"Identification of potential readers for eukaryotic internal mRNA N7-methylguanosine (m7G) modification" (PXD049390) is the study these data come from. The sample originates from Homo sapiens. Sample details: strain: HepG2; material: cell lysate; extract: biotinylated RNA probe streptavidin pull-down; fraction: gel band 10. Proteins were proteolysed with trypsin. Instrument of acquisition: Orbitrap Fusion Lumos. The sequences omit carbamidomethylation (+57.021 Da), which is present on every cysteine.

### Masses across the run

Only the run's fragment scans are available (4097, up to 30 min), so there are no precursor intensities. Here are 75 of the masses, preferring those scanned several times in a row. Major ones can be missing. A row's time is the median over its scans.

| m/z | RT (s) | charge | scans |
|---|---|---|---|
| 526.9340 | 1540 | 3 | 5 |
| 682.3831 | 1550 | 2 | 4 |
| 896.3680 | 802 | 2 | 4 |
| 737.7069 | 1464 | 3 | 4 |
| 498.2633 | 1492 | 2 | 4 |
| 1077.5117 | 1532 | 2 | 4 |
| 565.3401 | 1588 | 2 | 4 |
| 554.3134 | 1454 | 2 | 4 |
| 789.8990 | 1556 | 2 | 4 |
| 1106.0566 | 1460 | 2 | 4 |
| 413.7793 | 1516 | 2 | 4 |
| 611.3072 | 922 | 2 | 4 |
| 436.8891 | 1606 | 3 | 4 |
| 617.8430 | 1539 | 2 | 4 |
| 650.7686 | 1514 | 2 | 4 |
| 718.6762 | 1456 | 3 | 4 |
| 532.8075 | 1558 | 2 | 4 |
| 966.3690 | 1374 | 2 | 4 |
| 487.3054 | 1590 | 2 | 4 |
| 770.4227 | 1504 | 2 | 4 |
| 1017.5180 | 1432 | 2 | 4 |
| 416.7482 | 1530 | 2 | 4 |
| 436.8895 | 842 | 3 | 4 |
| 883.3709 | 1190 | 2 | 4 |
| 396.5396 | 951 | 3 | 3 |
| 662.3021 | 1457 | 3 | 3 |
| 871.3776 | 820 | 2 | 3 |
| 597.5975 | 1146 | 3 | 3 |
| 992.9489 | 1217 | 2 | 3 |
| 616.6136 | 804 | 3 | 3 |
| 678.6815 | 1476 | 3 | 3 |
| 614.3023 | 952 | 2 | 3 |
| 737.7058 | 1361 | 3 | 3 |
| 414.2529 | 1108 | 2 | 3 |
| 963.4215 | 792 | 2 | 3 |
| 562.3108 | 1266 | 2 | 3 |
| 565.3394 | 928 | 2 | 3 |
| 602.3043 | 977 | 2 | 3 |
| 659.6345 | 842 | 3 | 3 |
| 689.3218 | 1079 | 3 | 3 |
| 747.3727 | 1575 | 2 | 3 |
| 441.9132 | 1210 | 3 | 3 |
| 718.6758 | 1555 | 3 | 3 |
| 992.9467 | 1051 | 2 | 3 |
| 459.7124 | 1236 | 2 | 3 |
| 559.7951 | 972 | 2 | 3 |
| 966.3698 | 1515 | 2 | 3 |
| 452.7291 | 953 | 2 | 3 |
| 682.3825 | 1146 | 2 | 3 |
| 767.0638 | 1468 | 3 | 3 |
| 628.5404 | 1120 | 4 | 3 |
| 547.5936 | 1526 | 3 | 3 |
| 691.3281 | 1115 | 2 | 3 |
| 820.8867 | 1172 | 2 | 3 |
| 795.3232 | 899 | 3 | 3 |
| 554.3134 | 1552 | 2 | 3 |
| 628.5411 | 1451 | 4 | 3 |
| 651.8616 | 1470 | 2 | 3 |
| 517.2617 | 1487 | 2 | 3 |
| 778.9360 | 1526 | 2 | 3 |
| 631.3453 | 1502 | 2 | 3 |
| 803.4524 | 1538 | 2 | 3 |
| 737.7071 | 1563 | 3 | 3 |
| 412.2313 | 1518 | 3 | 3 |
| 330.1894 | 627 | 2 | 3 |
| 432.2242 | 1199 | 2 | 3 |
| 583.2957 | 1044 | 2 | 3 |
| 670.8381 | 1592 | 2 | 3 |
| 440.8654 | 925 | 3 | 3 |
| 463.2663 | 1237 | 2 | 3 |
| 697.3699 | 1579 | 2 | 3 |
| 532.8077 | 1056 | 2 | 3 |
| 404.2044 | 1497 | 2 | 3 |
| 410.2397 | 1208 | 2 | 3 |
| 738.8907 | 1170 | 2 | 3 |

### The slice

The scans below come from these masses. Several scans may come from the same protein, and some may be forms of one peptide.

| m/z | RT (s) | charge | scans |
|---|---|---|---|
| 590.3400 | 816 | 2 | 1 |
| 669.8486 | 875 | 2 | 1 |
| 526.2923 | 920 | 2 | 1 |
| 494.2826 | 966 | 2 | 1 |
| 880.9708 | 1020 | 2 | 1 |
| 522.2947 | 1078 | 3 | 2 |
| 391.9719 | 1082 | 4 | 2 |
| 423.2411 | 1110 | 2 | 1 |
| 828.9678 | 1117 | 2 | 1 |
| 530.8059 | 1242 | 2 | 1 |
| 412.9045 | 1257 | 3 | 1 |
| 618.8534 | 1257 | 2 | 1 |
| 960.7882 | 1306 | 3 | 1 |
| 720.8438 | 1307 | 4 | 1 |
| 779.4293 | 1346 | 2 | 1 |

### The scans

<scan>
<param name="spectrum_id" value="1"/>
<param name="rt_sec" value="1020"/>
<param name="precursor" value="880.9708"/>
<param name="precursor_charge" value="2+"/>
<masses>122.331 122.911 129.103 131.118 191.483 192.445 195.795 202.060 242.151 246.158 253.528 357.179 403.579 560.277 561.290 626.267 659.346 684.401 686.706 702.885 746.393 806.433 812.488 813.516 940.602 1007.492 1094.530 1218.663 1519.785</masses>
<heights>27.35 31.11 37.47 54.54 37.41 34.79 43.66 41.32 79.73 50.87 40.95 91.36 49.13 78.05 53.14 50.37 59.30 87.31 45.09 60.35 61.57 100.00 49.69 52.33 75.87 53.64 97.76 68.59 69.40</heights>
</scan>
Assignments: 684.401 (y7), 812.488 (y8 +K), 940.602 (y9 +K), 1218.663 (y11 +YD), 702.885 (y12²⁺ +W), 1519.785 (y13 +D), 242.151 (b2 +IQ), 357.179 (b3 +D), 129.103 (y1-H2O)
Best match: IQDWYDKKGPAAIQK (0.90)

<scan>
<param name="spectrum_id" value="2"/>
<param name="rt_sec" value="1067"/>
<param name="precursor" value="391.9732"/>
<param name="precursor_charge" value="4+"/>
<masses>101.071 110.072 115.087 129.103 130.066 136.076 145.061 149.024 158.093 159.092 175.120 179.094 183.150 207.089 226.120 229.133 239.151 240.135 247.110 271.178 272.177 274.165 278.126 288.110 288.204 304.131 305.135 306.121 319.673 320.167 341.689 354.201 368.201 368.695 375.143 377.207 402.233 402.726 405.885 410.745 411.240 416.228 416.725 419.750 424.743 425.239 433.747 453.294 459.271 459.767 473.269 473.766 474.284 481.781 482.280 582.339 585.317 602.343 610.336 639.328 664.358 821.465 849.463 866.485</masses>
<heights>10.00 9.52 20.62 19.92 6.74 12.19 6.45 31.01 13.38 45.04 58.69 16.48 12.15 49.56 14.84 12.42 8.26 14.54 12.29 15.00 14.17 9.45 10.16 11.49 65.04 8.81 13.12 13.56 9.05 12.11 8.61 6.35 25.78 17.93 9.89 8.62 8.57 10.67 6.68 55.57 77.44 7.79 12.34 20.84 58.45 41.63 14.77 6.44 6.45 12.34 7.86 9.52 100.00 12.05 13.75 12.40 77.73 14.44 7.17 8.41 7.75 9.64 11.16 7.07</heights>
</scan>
Assignments: 175.120 (y1 +R), 288.204 (y2 +I), 474.284 (y3 +W), 602.343 (y4 +Q), 377.207 (b6²⁺), 866.485 (b7 +I), 433.747 (b7²⁺), 158.093 (y1-NH3), 271.178 (y2-NH3), 229.133 (y3-NH3²⁺), 585.317 (y4-NH3), 341.689 (y5-NH3²⁺), 239.151 (b2-H2O), 240.135 (b2-NH3), 639.328 (b5-NH3), 319.673 (b5-H2O²⁺), 320.167 (b5-NH3²⁺), 368.201 (b6-H2O²⁺), 368.695 (b6-NH3²⁺), 849.463 (b7-NH3), 424.743 (b7-H2O²⁺), 425.239 (b7-NH3²⁺), 473.269 (b8-H2O²⁺), 101.071 (a1), 226.120 (internal-PQ), 159.092 (Imm-W)
Best match: QKQN[Deamidated]RPIPQWIR (0.45) / QKQ[Deamidated]NRPIPQWIR (0.45) / Q[Deamidated]KQNRPIPQWIR (0.05)
The doubt is over which residue is modified.

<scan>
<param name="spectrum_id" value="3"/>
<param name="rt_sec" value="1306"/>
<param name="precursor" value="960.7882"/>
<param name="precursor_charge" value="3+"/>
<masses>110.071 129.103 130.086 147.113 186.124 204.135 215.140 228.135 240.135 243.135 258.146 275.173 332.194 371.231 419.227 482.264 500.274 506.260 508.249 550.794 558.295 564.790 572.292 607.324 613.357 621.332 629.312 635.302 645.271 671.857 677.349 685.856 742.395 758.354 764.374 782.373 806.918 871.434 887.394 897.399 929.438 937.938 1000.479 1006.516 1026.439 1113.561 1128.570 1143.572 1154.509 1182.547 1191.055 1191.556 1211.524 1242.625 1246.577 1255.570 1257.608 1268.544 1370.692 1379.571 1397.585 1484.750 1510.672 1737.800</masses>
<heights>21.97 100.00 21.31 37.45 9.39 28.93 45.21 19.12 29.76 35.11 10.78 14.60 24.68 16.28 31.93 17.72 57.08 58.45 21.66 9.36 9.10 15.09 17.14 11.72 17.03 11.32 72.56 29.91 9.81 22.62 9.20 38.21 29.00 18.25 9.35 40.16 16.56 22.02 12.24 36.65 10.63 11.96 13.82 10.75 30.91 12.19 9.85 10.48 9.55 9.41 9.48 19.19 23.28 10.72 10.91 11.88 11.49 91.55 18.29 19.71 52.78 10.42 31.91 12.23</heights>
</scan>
Assignments: 147.113 (y1 +K), 204.135 (y2 +G), 275.173 (y3 +A), 332.194 (y4 +G), 419.227 (y5 +S), 506.260 (y6 +S), 635.302 (y7 +E), 782.373 (y8 +F), 897.399 (y9 +D), 1026.439 (y10 +E), 1154.509 (y11 +Q), 1211.524 (y12 +G), 1268.544 (y13 +G), 1397.585 (y14 +E), 1510.672 (y15 +L), 1737.800 (y17 +NL), 937.938 (y18²⁺ +H), 1191.055 (y22²⁺), 1255.570 (y23²⁺ +E), 243.135 (b2 +LE), 371.231 (b3 +K), 500.274 (b4 +E), 613.357 (b5 +I), 742.395 (b6 +E), 1006.516 (b8 +TY), 1143.572 (b9 +H), 572.292 (b9²⁺), 1257.608 (b10 +N), 629.312 (b10²⁺), 1370.692 (b11 +L), 685.856 (b11²⁺), 806.918 (b13²⁺ +LE), 129.103 (y1-H2O), 130.086 (y1-NH3), 186.124 (y2-H2O), 258.146 (y3-NH3), 1379.571 (y14-H2O), 1182.547 (y22-NH3²⁺), 1246.577 (y23-H2O²⁺), 482.264 (b4-H2O), 215.140 (a2), 228.135 (internal-NL), 110.071 (Imm-H), 1191.556 (y22²⁺+i)
Best match: LEKEIETYHNLLEGGQEDFESSGAGK (0.99)

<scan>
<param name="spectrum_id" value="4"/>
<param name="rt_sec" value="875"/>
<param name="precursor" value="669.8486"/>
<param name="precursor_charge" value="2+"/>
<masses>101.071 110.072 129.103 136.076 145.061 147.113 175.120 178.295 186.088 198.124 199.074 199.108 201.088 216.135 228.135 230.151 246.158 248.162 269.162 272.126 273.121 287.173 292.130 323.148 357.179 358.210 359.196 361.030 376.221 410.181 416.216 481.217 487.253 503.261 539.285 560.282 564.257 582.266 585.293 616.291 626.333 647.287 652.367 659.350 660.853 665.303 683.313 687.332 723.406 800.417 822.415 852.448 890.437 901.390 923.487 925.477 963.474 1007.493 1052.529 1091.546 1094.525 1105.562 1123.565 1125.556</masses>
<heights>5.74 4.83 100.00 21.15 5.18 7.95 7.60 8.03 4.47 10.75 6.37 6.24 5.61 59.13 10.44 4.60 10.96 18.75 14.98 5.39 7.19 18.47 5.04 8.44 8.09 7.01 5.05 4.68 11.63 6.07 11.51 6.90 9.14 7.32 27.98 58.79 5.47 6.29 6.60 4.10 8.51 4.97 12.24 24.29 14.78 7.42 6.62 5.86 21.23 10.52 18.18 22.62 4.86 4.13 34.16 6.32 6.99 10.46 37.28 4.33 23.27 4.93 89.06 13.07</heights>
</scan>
Assignments: 147.113 (y1 +K), 248.162 (y2 +T), 376.221 (y3 +Q), 539.285 (y4 +Y), 652.367 (y5 +L), 723.406 (y6 +A), 852.448 (y7 +E), 923.487 (y8 +A), 1052.529 (y9 +E), 1123.565 (y10 +A), 626.333 (y11²⁺ +K), 216.135 (b2 +SK), 287.173 (b3 +A), 416.216 (b4 +E), 487.253 (b5 +A), 616.291 (b6 +E), 687.332 (b7 +A), 800.417 (b8 +L), 963.474 (b9 +Y), 1091.546 (b10 +Q), 129.103 (y1-H2O), 230.151 (y2-H2O), 358.210 (y3-H2O), 359.196 (y3-NH3), 1105.562 (y10-H2O), 198.124 (b2-H2O), 199.108 (b2-NH3), 269.162 (b3-H2O), 201.088 (internal-AE), 272.126 (internal-AEA), 292.130 (internal-YQ), 101.071 (Imm-Q), 136.076 (Imm-Y)
Best match: SKAEAEALYQTK (0.99)

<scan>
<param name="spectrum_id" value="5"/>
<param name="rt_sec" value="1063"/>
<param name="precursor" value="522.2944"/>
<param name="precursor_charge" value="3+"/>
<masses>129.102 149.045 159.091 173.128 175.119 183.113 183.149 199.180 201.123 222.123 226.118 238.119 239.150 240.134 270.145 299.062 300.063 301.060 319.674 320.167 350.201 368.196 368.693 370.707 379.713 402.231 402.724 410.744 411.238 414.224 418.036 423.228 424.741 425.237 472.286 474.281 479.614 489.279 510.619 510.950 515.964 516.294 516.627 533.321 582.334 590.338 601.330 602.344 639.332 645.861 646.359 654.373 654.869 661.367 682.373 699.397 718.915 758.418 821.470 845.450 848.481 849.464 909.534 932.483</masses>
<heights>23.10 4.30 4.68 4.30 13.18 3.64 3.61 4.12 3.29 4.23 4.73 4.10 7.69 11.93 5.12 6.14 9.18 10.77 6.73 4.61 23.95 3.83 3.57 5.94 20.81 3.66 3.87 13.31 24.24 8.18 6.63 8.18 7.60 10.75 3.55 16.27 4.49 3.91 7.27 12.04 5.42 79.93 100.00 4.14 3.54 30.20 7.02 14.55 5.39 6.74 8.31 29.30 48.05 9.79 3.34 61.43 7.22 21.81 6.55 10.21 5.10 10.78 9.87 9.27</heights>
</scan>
Assignments: 175.119 (y1 +R), 474.281 (y3 +WI), 602.344 (y4 +Q), 699.397 (y5 +P), 350.201 (y5²⁺), 909.534 (y7 +PI), 533.321 (y8²⁺ +R), 590.338 (y9²⁺ +N), 654.869 (y10²⁺ +Q[Deamidated]), 718.915 (y11²⁺ +K), 479.614 (y11³⁺), 639.332 (b10²⁺), 682.373 (y5-NH3), 646.359 (y10-NH3²⁺), 239.150 (b2-H2O), 240.134 (b2-NH3), 368.196 (b3-H2O), 319.674 (b5-H2O²⁺), 320.167 (b5-NH3²⁺), 368.693 (b6-NH3²⁺), 848.481 (b7-H2O), 849.464 (b7-NH3), 424.741 (b7-H2O²⁺), 425.237 (b7-NH3²⁺), 516.294 (precursor-H2O³⁺), 516.627 (precursor-NH3³⁺), 226.118 (internal-PQ), 159.091 (Imm-W)
Best match: QKQ[Deamidated]NRPIPQWIR (0.85) / QKQN[Deamidated]RPIPQWIR (0.10)
The doubt is over which residue is modified.

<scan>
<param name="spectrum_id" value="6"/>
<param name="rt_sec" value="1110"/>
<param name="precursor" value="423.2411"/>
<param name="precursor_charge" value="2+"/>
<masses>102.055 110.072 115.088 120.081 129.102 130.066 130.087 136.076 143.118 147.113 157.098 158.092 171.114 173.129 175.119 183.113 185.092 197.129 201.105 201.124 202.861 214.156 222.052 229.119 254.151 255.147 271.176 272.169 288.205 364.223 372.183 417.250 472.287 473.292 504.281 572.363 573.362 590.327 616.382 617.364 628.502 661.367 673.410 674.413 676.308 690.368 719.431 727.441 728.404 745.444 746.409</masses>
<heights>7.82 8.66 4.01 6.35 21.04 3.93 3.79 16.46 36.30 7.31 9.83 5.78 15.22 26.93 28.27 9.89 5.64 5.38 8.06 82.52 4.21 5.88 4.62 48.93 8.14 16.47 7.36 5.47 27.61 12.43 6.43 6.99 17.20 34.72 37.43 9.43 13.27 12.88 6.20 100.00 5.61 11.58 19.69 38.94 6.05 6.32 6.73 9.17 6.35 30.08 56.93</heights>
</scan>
Assignments: 175.119 (y1 +R), 288.205 (y2 +L), 417.250 (y3 +Q[Deamidated]), 504.281 (y4 +S), 617.364 (y5 +L), 746.409 (y6 +E), 229.119 (b2 +VE), 158.092 (y1-NH3), 271.176 (y2-NH3), 728.404 (y6-H2O), 201.124 (a2), 102.055 (Imm-E)
Best match: VELSQ[Deamidated]LR (0.99)

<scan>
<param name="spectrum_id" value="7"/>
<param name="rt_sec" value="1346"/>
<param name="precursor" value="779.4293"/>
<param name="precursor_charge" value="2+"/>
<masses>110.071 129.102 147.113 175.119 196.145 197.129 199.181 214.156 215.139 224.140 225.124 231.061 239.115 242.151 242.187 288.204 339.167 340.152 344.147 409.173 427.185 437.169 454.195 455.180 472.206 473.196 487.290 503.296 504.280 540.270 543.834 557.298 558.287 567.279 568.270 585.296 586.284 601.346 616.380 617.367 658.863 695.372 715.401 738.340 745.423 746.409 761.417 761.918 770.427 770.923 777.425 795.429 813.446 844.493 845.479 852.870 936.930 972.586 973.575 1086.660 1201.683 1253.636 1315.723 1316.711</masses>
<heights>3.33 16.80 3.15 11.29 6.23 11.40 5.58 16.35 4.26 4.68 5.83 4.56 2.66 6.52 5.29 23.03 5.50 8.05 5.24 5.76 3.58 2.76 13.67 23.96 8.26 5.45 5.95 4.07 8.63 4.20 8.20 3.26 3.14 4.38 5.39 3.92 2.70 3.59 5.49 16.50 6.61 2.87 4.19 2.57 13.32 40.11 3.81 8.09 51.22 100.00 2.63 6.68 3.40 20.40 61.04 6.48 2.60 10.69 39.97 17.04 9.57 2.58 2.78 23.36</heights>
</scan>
Compared with scan 6, this peptide measures about 712.38 Da heavier. Recurring here: scan 6's y1, y2, y4, y5 and y6.
Assignments: 175.119 (y1 +R), 288.204 (y2 +L), 504.280 (y4 +SQ[Deamidated]), 617.367 (y5 +L), 746.409 (y6 +E), 845.479 (y7 +V), 973.575 (y8 +K), 487.290 (y8²⁺), 1086.660 (y9 +L), 543.834 (y9²⁺), 1201.683 (y10 +D), 601.346 (y10²⁺), 1316.711 (y11 +D), 658.863 (y11²⁺), 715.401 (y12²⁺ +L), 242.151 (b2 +QL), 472.206 (b4 +DD), 585.296 (b5 +L), 224.140 (b2-H2O), 225.124 (b2-NH3), 339.167 (b3-H2O), 340.152 (b3-NH3), 454.195 (b4-H2O), 455.180 (b4-NH3), 567.279 (b5-H2O), 568.270 (b5-NH3), 695.372 (b6-H2O), 795.429 (b7-NH3), 1253.636 (b11-NH3), 214.156 (a2), 557.298 (a5), 770.427 (precursor-H2O²⁺), 770.923 (precursor-NH3²⁺), 231.061 (internal-DD), 242.187 (internal-LK), 344.147 (internal-LDD)
Best match: QLDDLKVELSQ[Deamidated]LR (0.95)

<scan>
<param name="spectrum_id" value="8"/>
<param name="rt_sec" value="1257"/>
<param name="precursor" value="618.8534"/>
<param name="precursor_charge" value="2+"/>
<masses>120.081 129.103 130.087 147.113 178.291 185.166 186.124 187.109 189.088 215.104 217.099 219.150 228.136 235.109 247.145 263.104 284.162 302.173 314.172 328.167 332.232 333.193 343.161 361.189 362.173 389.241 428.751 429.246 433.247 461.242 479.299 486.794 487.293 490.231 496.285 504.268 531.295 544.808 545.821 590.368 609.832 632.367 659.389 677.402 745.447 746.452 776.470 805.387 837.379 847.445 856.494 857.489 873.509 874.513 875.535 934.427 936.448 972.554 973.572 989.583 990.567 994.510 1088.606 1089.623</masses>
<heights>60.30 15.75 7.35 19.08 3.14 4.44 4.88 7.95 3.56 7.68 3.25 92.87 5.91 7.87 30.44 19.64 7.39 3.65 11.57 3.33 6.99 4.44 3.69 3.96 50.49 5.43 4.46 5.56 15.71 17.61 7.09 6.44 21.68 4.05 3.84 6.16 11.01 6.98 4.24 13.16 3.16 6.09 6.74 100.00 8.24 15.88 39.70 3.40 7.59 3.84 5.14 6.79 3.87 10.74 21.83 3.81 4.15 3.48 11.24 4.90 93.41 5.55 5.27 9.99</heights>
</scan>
Assignments: 147.113 (y1 +K), 332.232 (y3 +GK), 479.299 (y4 +F), 677.402 (y6 +PT), 776.470 (y7 +V), 875.535 (y8 +V), 990.567 (y9 +N[Deamidated]), 247.145 (b2 +FV), 362.173 (b3 +N[Deamidated]), 461.242 (b4 +V), 129.103 (y1-H2O), 130.087 (y1-NH3), 659.389 (y6-H2O), 972.554 (y9-H2O), 219.150 (a2), 433.247 (a4), 186.124 (internal-GK), 187.109 (internal-VN[Deamidated]-CO), 215.104 (internal-VN[Deamidated]), 314.172 (internal-VN[Deamidated]V), 333.193 (internal-FGK), 531.295 (internal-PTFGK), 120.081 (Imm-F)
Best match: FVN[Deamidated]VVPTFGKK (0.99)

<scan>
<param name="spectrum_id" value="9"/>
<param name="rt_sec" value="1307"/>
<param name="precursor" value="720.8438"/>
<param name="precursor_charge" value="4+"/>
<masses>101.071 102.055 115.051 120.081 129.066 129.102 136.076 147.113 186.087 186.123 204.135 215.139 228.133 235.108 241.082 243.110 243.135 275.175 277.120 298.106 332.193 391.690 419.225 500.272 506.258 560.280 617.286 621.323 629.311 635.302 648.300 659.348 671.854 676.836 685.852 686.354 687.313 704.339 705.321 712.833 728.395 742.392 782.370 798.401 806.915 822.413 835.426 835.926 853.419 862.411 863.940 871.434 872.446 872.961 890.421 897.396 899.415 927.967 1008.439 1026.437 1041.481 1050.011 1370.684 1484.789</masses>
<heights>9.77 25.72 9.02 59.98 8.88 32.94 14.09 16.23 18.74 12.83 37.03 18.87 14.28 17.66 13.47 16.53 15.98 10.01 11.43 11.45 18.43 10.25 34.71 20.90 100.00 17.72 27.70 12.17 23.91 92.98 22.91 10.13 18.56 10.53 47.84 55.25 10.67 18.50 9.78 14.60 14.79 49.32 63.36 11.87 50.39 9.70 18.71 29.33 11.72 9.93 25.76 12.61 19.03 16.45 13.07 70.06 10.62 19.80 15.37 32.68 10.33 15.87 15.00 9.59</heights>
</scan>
Same neutral mass as scan 3, in a different charge state and at about the same time. The peaks in common include scan 3's y3, y4, y5, y6, y7, y8, y9 and y10.
Assignments: 147.113 (y1 +K), 204.135 (y2 +G), 275.175 (y3 +A), 332.193 (y4 +G), 419.225 (y5 +S), 506.258 (y6 +S), 635.302 (y7 +E), 782.370 (y8 +F), 391.690 (y8²⁺), 897.396 (y9 +D), 1026.437 (y10 +E), 243.135 (b2 +LE), 500.272 (b4 +KE), 742.392 (b6 +IE), 629.311 (b10²⁺), 685.852 (b11²⁺ +L), 806.915 (b13²⁺ +LE), 835.426 (b14²⁺ +G), 863.940 (b15²⁺ +G), 927.967 (b16²⁺ +Q), 1050.011 (b18²⁺ +ED), 129.102 (y1-H2O), 186.123 (y2-H2O), 617.286 (y7-H2O), 1008.439 (y10-H2O), 798.401 (b13-NH3²⁺), 1041.481 (b18-NH3²⁺), 215.139 (a2), 115.051 (internal-GG), 129.066 (internal-GA), 186.087 (internal-GQ), 228.133 (internal-NL), 243.110 (internal-GGQ), 277.120 (internal-FE), 101.071 (Imm-Q), 102.055 (Imm-E), 120.081 (Imm-F), 136.076 (Imm-Y), 686.354 (b11²⁺+i), 835.926 (b14²⁺+i)
Best match: LEKEIETYHNLLEGGQEDFESSGAGK (0.99)

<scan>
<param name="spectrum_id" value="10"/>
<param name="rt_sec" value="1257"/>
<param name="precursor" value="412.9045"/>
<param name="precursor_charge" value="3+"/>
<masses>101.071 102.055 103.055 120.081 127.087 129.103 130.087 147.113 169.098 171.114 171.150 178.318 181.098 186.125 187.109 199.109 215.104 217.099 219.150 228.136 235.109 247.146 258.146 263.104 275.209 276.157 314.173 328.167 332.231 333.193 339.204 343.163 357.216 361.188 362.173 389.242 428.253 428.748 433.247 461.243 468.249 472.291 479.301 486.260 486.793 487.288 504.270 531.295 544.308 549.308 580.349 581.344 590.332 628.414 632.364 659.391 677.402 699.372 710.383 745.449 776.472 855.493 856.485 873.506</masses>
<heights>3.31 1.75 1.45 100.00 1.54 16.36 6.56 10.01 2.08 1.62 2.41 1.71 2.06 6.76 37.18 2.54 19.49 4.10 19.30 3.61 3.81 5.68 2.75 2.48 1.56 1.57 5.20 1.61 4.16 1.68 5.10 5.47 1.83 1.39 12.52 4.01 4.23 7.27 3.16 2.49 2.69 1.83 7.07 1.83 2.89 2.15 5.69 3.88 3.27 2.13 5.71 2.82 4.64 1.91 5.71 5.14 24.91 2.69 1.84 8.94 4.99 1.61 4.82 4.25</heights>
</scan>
The same neutral mass as scan 8, in a different charge state and at about the same time. Shared peaks include that scan's b2, b3, b4, y1, y3, y4, y6 and y7.
Assignments: 147.113 (y1 +K), 275.209 (y2 +K), 332.231 (y3 +G), 479.301 (y4 +F), 580.349 (y5 +T), 677.402 (y6 +P), 339.204 (y6²⁺), 776.472 (y7 +V), 247.146 (b2 +FV), 362.173 (b3 +N[Deamidated]), 461.243 (b4 +V), 129.103 (y1-H2O), 130.087 (y1-NH3), 659.391 (y6-H2O), 219.150 (a2), 433.247 (a4), 171.114 (internal-PT-CO), 181.098 (internal-PT-H2O), 186.125 (internal-GK), 187.109 (internal-VN[Deamidated]-CO), 199.109 (internal-PT), 215.104 (internal-VN[Deamidated]), 314.173 (internal-VN[Deamidated]V), 333.193 (internal-FGK), 531.295 (internal-PTFGK), 120.081 (Imm-F)
Best match: FVN[Deamidated]VVPTFGKK (0.98)

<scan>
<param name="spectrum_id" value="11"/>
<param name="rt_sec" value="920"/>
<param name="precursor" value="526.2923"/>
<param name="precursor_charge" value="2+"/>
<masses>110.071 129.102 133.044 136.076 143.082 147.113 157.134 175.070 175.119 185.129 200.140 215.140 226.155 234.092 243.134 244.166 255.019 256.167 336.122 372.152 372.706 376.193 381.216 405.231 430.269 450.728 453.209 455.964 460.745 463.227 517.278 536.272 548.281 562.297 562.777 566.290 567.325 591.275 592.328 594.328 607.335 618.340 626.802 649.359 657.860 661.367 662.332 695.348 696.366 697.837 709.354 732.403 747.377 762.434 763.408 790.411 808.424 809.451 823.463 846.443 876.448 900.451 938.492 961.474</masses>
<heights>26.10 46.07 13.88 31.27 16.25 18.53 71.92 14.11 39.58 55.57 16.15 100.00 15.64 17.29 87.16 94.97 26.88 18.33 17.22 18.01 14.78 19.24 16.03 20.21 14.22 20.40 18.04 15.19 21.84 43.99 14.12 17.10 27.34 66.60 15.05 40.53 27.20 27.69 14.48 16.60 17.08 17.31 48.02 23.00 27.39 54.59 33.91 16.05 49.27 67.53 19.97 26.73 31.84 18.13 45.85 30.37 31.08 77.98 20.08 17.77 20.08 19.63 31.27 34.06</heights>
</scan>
Assignments: 147.113 (y1 +K), 244.166 (y2 +P), 430.269 (y4 +SV), 567.325 (y5 +H), 696.366 (y6 +E), 809.451 (y7 +I), 405.231 (y7²⁺), 938.492 (y8 +E), 243.134 (b2 +LE), 709.354 (b6), 808.424 (b7 +V), 129.102 (y1-H2O), 226.155 (y2-H2O), 460.745 (y8-H2O²⁺), 790.411 (b7-H2O), 215.140 (a2), 453.209 (internal-EHSV), 110.071 (Imm-H)
Best match: LEIEHSVPK (0.99)
Likely co-fragmented peptide: ALAAAGYDVEKNNSR, 3+, precursor 526.93. Ions: 175.119 (y1), 185.129 (b2), 256.167 (b3), 376.193 (y3), 747.377 (y6), 846.443 (y7), 961.474 (y8)

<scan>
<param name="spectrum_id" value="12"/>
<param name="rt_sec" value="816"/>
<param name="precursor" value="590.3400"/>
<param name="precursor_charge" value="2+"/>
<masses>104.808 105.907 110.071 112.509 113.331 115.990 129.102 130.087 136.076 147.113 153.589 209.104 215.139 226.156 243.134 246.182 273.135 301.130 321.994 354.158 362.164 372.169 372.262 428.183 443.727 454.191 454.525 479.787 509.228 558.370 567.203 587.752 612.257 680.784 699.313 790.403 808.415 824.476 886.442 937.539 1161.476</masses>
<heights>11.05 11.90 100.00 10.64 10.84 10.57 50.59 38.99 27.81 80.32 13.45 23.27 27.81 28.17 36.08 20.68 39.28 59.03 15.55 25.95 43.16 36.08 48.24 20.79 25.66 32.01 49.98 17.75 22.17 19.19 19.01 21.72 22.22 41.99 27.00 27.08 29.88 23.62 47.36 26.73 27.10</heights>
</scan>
Compared with scan 11, this peptide measures about 128.10 Da heavier. Shared peaks include scan 11's b2, b7 and y1. Shifted by that mass: scan 11's y2 to 372.262 (y3 here), y4 to 558.370 (y5 here), y6 to 824.476 (y7 here), y7 to 937.539 (y8 here).
Assignments: 147.113 (y1 +K), 372.262 (y3 +PK), 558.370 (y5 +SV), 824.476 (y7 +EH), 937.539 (y8 +I), 243.134 (b2 +LE), 808.415 (b7), 129.102 (y1-H2O), 130.087 (y1-NH3), 790.403 (b7-H2O), 215.139 (a2), 110.071 (Imm-H)
Best match: LEIEHSVPKK (0.99)

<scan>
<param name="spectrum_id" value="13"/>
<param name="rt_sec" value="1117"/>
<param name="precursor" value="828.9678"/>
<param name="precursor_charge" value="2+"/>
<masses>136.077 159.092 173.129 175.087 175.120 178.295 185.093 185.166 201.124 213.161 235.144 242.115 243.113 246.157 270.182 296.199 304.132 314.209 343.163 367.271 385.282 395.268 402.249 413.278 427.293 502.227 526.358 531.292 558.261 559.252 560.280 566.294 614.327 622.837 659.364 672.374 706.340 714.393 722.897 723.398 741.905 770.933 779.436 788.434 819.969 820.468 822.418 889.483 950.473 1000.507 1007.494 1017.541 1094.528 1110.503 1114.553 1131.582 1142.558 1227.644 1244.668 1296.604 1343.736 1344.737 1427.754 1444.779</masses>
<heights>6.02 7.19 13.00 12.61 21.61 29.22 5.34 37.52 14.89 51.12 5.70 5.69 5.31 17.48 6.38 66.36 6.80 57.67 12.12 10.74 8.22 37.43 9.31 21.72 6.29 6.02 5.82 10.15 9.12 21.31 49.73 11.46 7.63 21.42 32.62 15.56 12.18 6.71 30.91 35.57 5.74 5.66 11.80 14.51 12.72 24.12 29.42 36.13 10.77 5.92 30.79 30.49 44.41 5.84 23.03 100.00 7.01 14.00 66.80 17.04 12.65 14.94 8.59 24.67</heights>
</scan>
Assignments: 175.120 (y1 +R), 402.249 (y3 +NL), 531.292 (y4 +E), 788.434 (y6 +Q[Deamidated]K), 889.483 (y7 +T), 1017.541 (y8 +Q), 1131.582 (y9 +N), 566.294 (y9²⁺), 1244.668 (y10 +I), 622.837 (y10²⁺), 1343.736 (y11 +V), 672.374 (y11²⁺), 1444.779 (y12 +T), 722.897 (y12²⁺), 779.436 (y13²⁺ +L), 213.161 (b2 +VL), 314.209 (b3 +T), 413.278 (b4 +V), 526.358 (b5 +I), 1000.507 (y8-NH3), 1114.553 (y9-NH3), 1227.644 (y10-NH3), 614.327 (y10-NH3²⁺), 1427.754 (y12-NH3), 296.199 (b3-H2O), 395.268 (b4-H2O), 185.166 (a2), 385.282 (a4), 819.969 (precursor-H2O²⁺), 173.129 (internal-TV-CO), 201.124 (internal-TV), 243.113 (internal-NQ), 427.293 (internal-LTVI), 723.398 (y12²⁺+i), 820.468 (precursor-H2O²⁺+i), 1344.737 (y11+i)
Best match: VLTVINQTQ[Deamidated]KENLR (0.99)

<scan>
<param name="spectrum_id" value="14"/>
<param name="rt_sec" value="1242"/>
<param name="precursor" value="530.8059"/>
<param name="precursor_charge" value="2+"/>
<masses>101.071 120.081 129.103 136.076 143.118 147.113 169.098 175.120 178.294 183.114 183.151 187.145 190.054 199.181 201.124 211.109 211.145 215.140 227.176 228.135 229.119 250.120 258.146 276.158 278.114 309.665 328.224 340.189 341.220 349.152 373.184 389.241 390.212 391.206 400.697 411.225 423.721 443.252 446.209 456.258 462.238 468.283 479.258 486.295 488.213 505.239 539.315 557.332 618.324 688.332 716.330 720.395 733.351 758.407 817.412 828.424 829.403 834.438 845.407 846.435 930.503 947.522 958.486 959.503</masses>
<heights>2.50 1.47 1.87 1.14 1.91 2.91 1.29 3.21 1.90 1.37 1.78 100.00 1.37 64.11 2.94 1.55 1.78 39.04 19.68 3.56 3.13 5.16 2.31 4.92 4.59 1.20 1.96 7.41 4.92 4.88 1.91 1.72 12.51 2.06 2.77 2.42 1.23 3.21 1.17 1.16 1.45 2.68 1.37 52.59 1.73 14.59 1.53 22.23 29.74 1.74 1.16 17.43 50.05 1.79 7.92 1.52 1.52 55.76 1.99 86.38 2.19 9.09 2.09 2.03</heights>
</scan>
Assignments: 147.113 (y1 +K), 276.158 (y2 +E), 389.241 (y3 +L), 486.295 (y4 +P), 557.332 (y5 +A), 720.395 (y6 +Y), 834.438 (y7 +N), 947.522 (y8 +L), 227.176 (b2 +LL), 341.220 (b3 +N), 129.103 (y1-H2O), 258.146 (y2-H2O), 468.283 (y4-H2O), 817.412 (y7-NH3), 930.503 (y8-NH3), 199.181 (a2), 340.189 (internal-PLE), 349.152 (internal-NYA), 411.225 (internal-APLE), 462.238 (internal-LNYA), 136.076 (Imm-Y)
Best match: LLNYAPLEK (0.99)
Likely co-fragmented peptide: TLLDIDNTR, 2+, precursor 530.79. Ions: 175.120 (y1), 215.140 (b2), 328.224 (b3), 390.212 (y3), 443.252 (b4), 505.239 (y4), 618.324 (y5), 733.351 (y6), 846.435 (y7)

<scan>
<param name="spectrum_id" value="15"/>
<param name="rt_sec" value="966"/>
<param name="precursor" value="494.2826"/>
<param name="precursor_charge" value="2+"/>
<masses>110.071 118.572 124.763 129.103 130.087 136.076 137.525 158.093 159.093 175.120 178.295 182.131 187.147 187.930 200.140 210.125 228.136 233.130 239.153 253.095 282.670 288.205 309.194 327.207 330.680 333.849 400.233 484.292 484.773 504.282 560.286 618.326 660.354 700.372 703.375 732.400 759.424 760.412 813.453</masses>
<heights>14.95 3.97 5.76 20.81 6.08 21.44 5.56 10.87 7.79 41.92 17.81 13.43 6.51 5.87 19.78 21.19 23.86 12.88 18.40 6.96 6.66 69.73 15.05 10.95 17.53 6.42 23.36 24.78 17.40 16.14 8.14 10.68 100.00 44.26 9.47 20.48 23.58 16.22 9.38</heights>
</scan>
Assignments: 175.120 (y1 +R), 288.205 (y2 +L), 504.282 (y4 +SE), 732.400 (y6 +LD), 484.292 (b4), 700.372 (b6 +SE), 813.453 (b7 +L), 158.093 (y1-NH3), 239.153 (b2-NH3)
Best match: VRLDSELR (0.90)

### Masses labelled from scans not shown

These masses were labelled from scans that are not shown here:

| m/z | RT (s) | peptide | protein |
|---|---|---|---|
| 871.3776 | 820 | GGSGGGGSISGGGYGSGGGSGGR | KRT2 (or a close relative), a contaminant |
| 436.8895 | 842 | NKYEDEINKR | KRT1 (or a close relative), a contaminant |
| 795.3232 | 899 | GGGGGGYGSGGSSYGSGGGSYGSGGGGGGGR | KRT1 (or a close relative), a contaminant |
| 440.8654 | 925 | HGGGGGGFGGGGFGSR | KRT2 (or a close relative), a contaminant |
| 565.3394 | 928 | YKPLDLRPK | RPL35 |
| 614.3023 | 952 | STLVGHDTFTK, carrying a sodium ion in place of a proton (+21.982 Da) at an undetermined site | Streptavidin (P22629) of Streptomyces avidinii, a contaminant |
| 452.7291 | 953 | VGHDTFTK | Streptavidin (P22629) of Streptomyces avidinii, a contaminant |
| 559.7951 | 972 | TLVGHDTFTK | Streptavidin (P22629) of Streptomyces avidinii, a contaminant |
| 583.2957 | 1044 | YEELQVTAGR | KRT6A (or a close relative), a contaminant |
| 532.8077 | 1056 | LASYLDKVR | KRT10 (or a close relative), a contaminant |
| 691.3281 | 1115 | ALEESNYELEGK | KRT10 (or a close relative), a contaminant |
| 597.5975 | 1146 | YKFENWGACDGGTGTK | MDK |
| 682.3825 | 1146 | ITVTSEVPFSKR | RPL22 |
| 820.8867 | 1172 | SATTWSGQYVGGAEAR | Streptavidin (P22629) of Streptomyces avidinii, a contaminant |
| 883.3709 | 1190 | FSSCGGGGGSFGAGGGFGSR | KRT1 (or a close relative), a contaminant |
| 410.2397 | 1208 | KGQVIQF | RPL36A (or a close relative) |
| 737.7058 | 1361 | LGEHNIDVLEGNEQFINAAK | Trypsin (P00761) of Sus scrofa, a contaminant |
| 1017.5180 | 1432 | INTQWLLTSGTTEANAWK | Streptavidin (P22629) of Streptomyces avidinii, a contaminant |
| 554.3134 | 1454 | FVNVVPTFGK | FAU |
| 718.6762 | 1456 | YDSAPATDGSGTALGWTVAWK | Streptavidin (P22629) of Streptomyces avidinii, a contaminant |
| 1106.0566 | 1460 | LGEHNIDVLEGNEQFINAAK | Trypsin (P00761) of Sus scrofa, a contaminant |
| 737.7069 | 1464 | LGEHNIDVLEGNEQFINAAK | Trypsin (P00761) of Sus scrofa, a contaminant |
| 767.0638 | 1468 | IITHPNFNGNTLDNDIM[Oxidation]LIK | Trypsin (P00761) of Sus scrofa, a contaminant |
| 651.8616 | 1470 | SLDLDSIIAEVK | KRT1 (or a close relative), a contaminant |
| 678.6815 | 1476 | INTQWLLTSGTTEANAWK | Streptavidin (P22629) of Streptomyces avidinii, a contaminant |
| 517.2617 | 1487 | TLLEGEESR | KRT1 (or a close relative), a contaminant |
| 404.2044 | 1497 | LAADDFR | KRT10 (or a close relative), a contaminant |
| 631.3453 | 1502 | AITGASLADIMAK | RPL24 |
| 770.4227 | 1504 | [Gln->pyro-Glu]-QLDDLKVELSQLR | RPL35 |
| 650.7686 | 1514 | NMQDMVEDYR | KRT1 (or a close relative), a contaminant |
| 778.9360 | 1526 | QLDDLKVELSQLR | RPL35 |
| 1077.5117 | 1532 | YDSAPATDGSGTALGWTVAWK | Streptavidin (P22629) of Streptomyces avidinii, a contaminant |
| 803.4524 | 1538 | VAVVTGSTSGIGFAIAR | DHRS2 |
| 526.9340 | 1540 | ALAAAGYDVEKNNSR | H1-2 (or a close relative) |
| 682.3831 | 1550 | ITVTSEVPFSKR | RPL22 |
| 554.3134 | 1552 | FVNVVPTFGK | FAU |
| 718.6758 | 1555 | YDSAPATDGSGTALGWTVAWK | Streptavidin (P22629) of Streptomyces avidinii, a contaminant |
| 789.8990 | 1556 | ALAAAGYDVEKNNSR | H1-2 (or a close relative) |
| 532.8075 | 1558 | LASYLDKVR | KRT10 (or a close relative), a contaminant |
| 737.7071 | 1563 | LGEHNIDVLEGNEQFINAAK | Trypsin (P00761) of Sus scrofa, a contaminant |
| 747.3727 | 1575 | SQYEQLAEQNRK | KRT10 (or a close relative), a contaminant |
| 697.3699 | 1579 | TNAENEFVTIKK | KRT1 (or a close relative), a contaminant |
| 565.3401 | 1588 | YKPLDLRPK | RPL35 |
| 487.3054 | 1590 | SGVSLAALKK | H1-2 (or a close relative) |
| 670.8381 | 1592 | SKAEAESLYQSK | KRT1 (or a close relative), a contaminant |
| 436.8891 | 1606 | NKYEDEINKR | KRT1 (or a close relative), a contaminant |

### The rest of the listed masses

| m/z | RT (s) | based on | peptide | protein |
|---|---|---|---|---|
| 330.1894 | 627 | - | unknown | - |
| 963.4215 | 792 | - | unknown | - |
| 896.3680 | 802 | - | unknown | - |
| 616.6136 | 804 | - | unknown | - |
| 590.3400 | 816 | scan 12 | LEIEHSVPKK | IGF2BP1 |
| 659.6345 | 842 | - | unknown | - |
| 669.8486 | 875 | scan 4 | SKAEAEALYQTK | KRT71 (or a close relative), a contaminant |
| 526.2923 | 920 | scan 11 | LEIEHSVPK | IGF2BP1 |
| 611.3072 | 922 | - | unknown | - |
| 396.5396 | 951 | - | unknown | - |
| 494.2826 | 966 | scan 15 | VRLDSELR | KRT71 (or a close relative), a contaminant |
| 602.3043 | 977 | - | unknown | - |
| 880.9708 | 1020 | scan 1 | IQDWYDKKGPAAIQK | KRT9 (or a close relative), a contaminant |
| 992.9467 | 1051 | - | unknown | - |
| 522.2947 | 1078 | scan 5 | QKQ[Deamidated]NRPIPQWIR (site uncertain) | RPL39P5 (or a close relative) |
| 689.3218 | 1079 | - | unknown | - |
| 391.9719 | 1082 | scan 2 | QKQN[Deamidated]RPIPQWIR (site uncertain) | RPL39P5 (or a close relative) |
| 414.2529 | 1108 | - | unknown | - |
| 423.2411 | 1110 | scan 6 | VELSQ[Deamidated]LR | RPL35 (or a close relative) |
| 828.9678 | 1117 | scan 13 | VLTVINQTQ[Deamidated]KENLR | RPL35 |
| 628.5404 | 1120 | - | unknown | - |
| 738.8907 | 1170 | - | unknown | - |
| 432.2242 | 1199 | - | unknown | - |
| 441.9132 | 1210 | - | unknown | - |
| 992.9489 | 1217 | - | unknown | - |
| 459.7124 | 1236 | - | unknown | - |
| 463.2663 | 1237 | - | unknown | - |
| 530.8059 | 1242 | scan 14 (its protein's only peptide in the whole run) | LLNYAPLEK | POLR2L (rests on one peptide) |
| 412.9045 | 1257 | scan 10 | FVN[Deamidated]VVPTFGKK | FAU |
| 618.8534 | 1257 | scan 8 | FVN[Deamidated]VVPTFGKK | FAU |
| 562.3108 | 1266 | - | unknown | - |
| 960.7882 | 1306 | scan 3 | LEKEIETYHNLLEGGQEDFESSGAGK | KRT9 (or a close relative), a contaminant |
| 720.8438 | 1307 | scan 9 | LEKEIETYHNLLEGGQEDFESSGAGK | KRT9 (or a close relative), a contaminant |
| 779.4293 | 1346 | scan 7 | QLDDLKVELSQ[Deamidated]LR | RPL35 |
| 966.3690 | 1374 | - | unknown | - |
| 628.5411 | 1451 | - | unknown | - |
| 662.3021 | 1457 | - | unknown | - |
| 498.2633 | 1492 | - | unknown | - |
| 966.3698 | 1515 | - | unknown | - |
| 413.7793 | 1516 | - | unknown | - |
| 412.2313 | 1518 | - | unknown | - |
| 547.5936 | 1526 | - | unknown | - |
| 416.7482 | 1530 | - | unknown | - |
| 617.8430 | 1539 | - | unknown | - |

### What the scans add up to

- Scans 1, 3 and 9: 2 peptides of Keratin, type I cytoskeletal 9 (KRT9, P35527), a common contaminant. These scans cover residues 185-199 and 447-472 of its 623 residues.
- Scans 4 and 15: 2 peptides of Keratin, type II cytoskeletal 71 (KRT71, Q3SY84), a common contaminant. These scans cover residues 200-207 and 315-326 of its 523 residues. Each could also come from a close relative.
- Scans 6, 7 and 13: 3 peptides of Large ribosomal subunit protein uL29 (RPL35, P42766). These scans cover residues 20-32 and 57-70 of its 123 residues. 1 of the peptides could also come from a close relative.
- Scans 11 and 12: 2 peptides of Insulin-like growth factor 2 mRNA-binding protein 1 (IGF2BP1, Q9NZI8). These scans cover residues 68-77 of its 577 residues.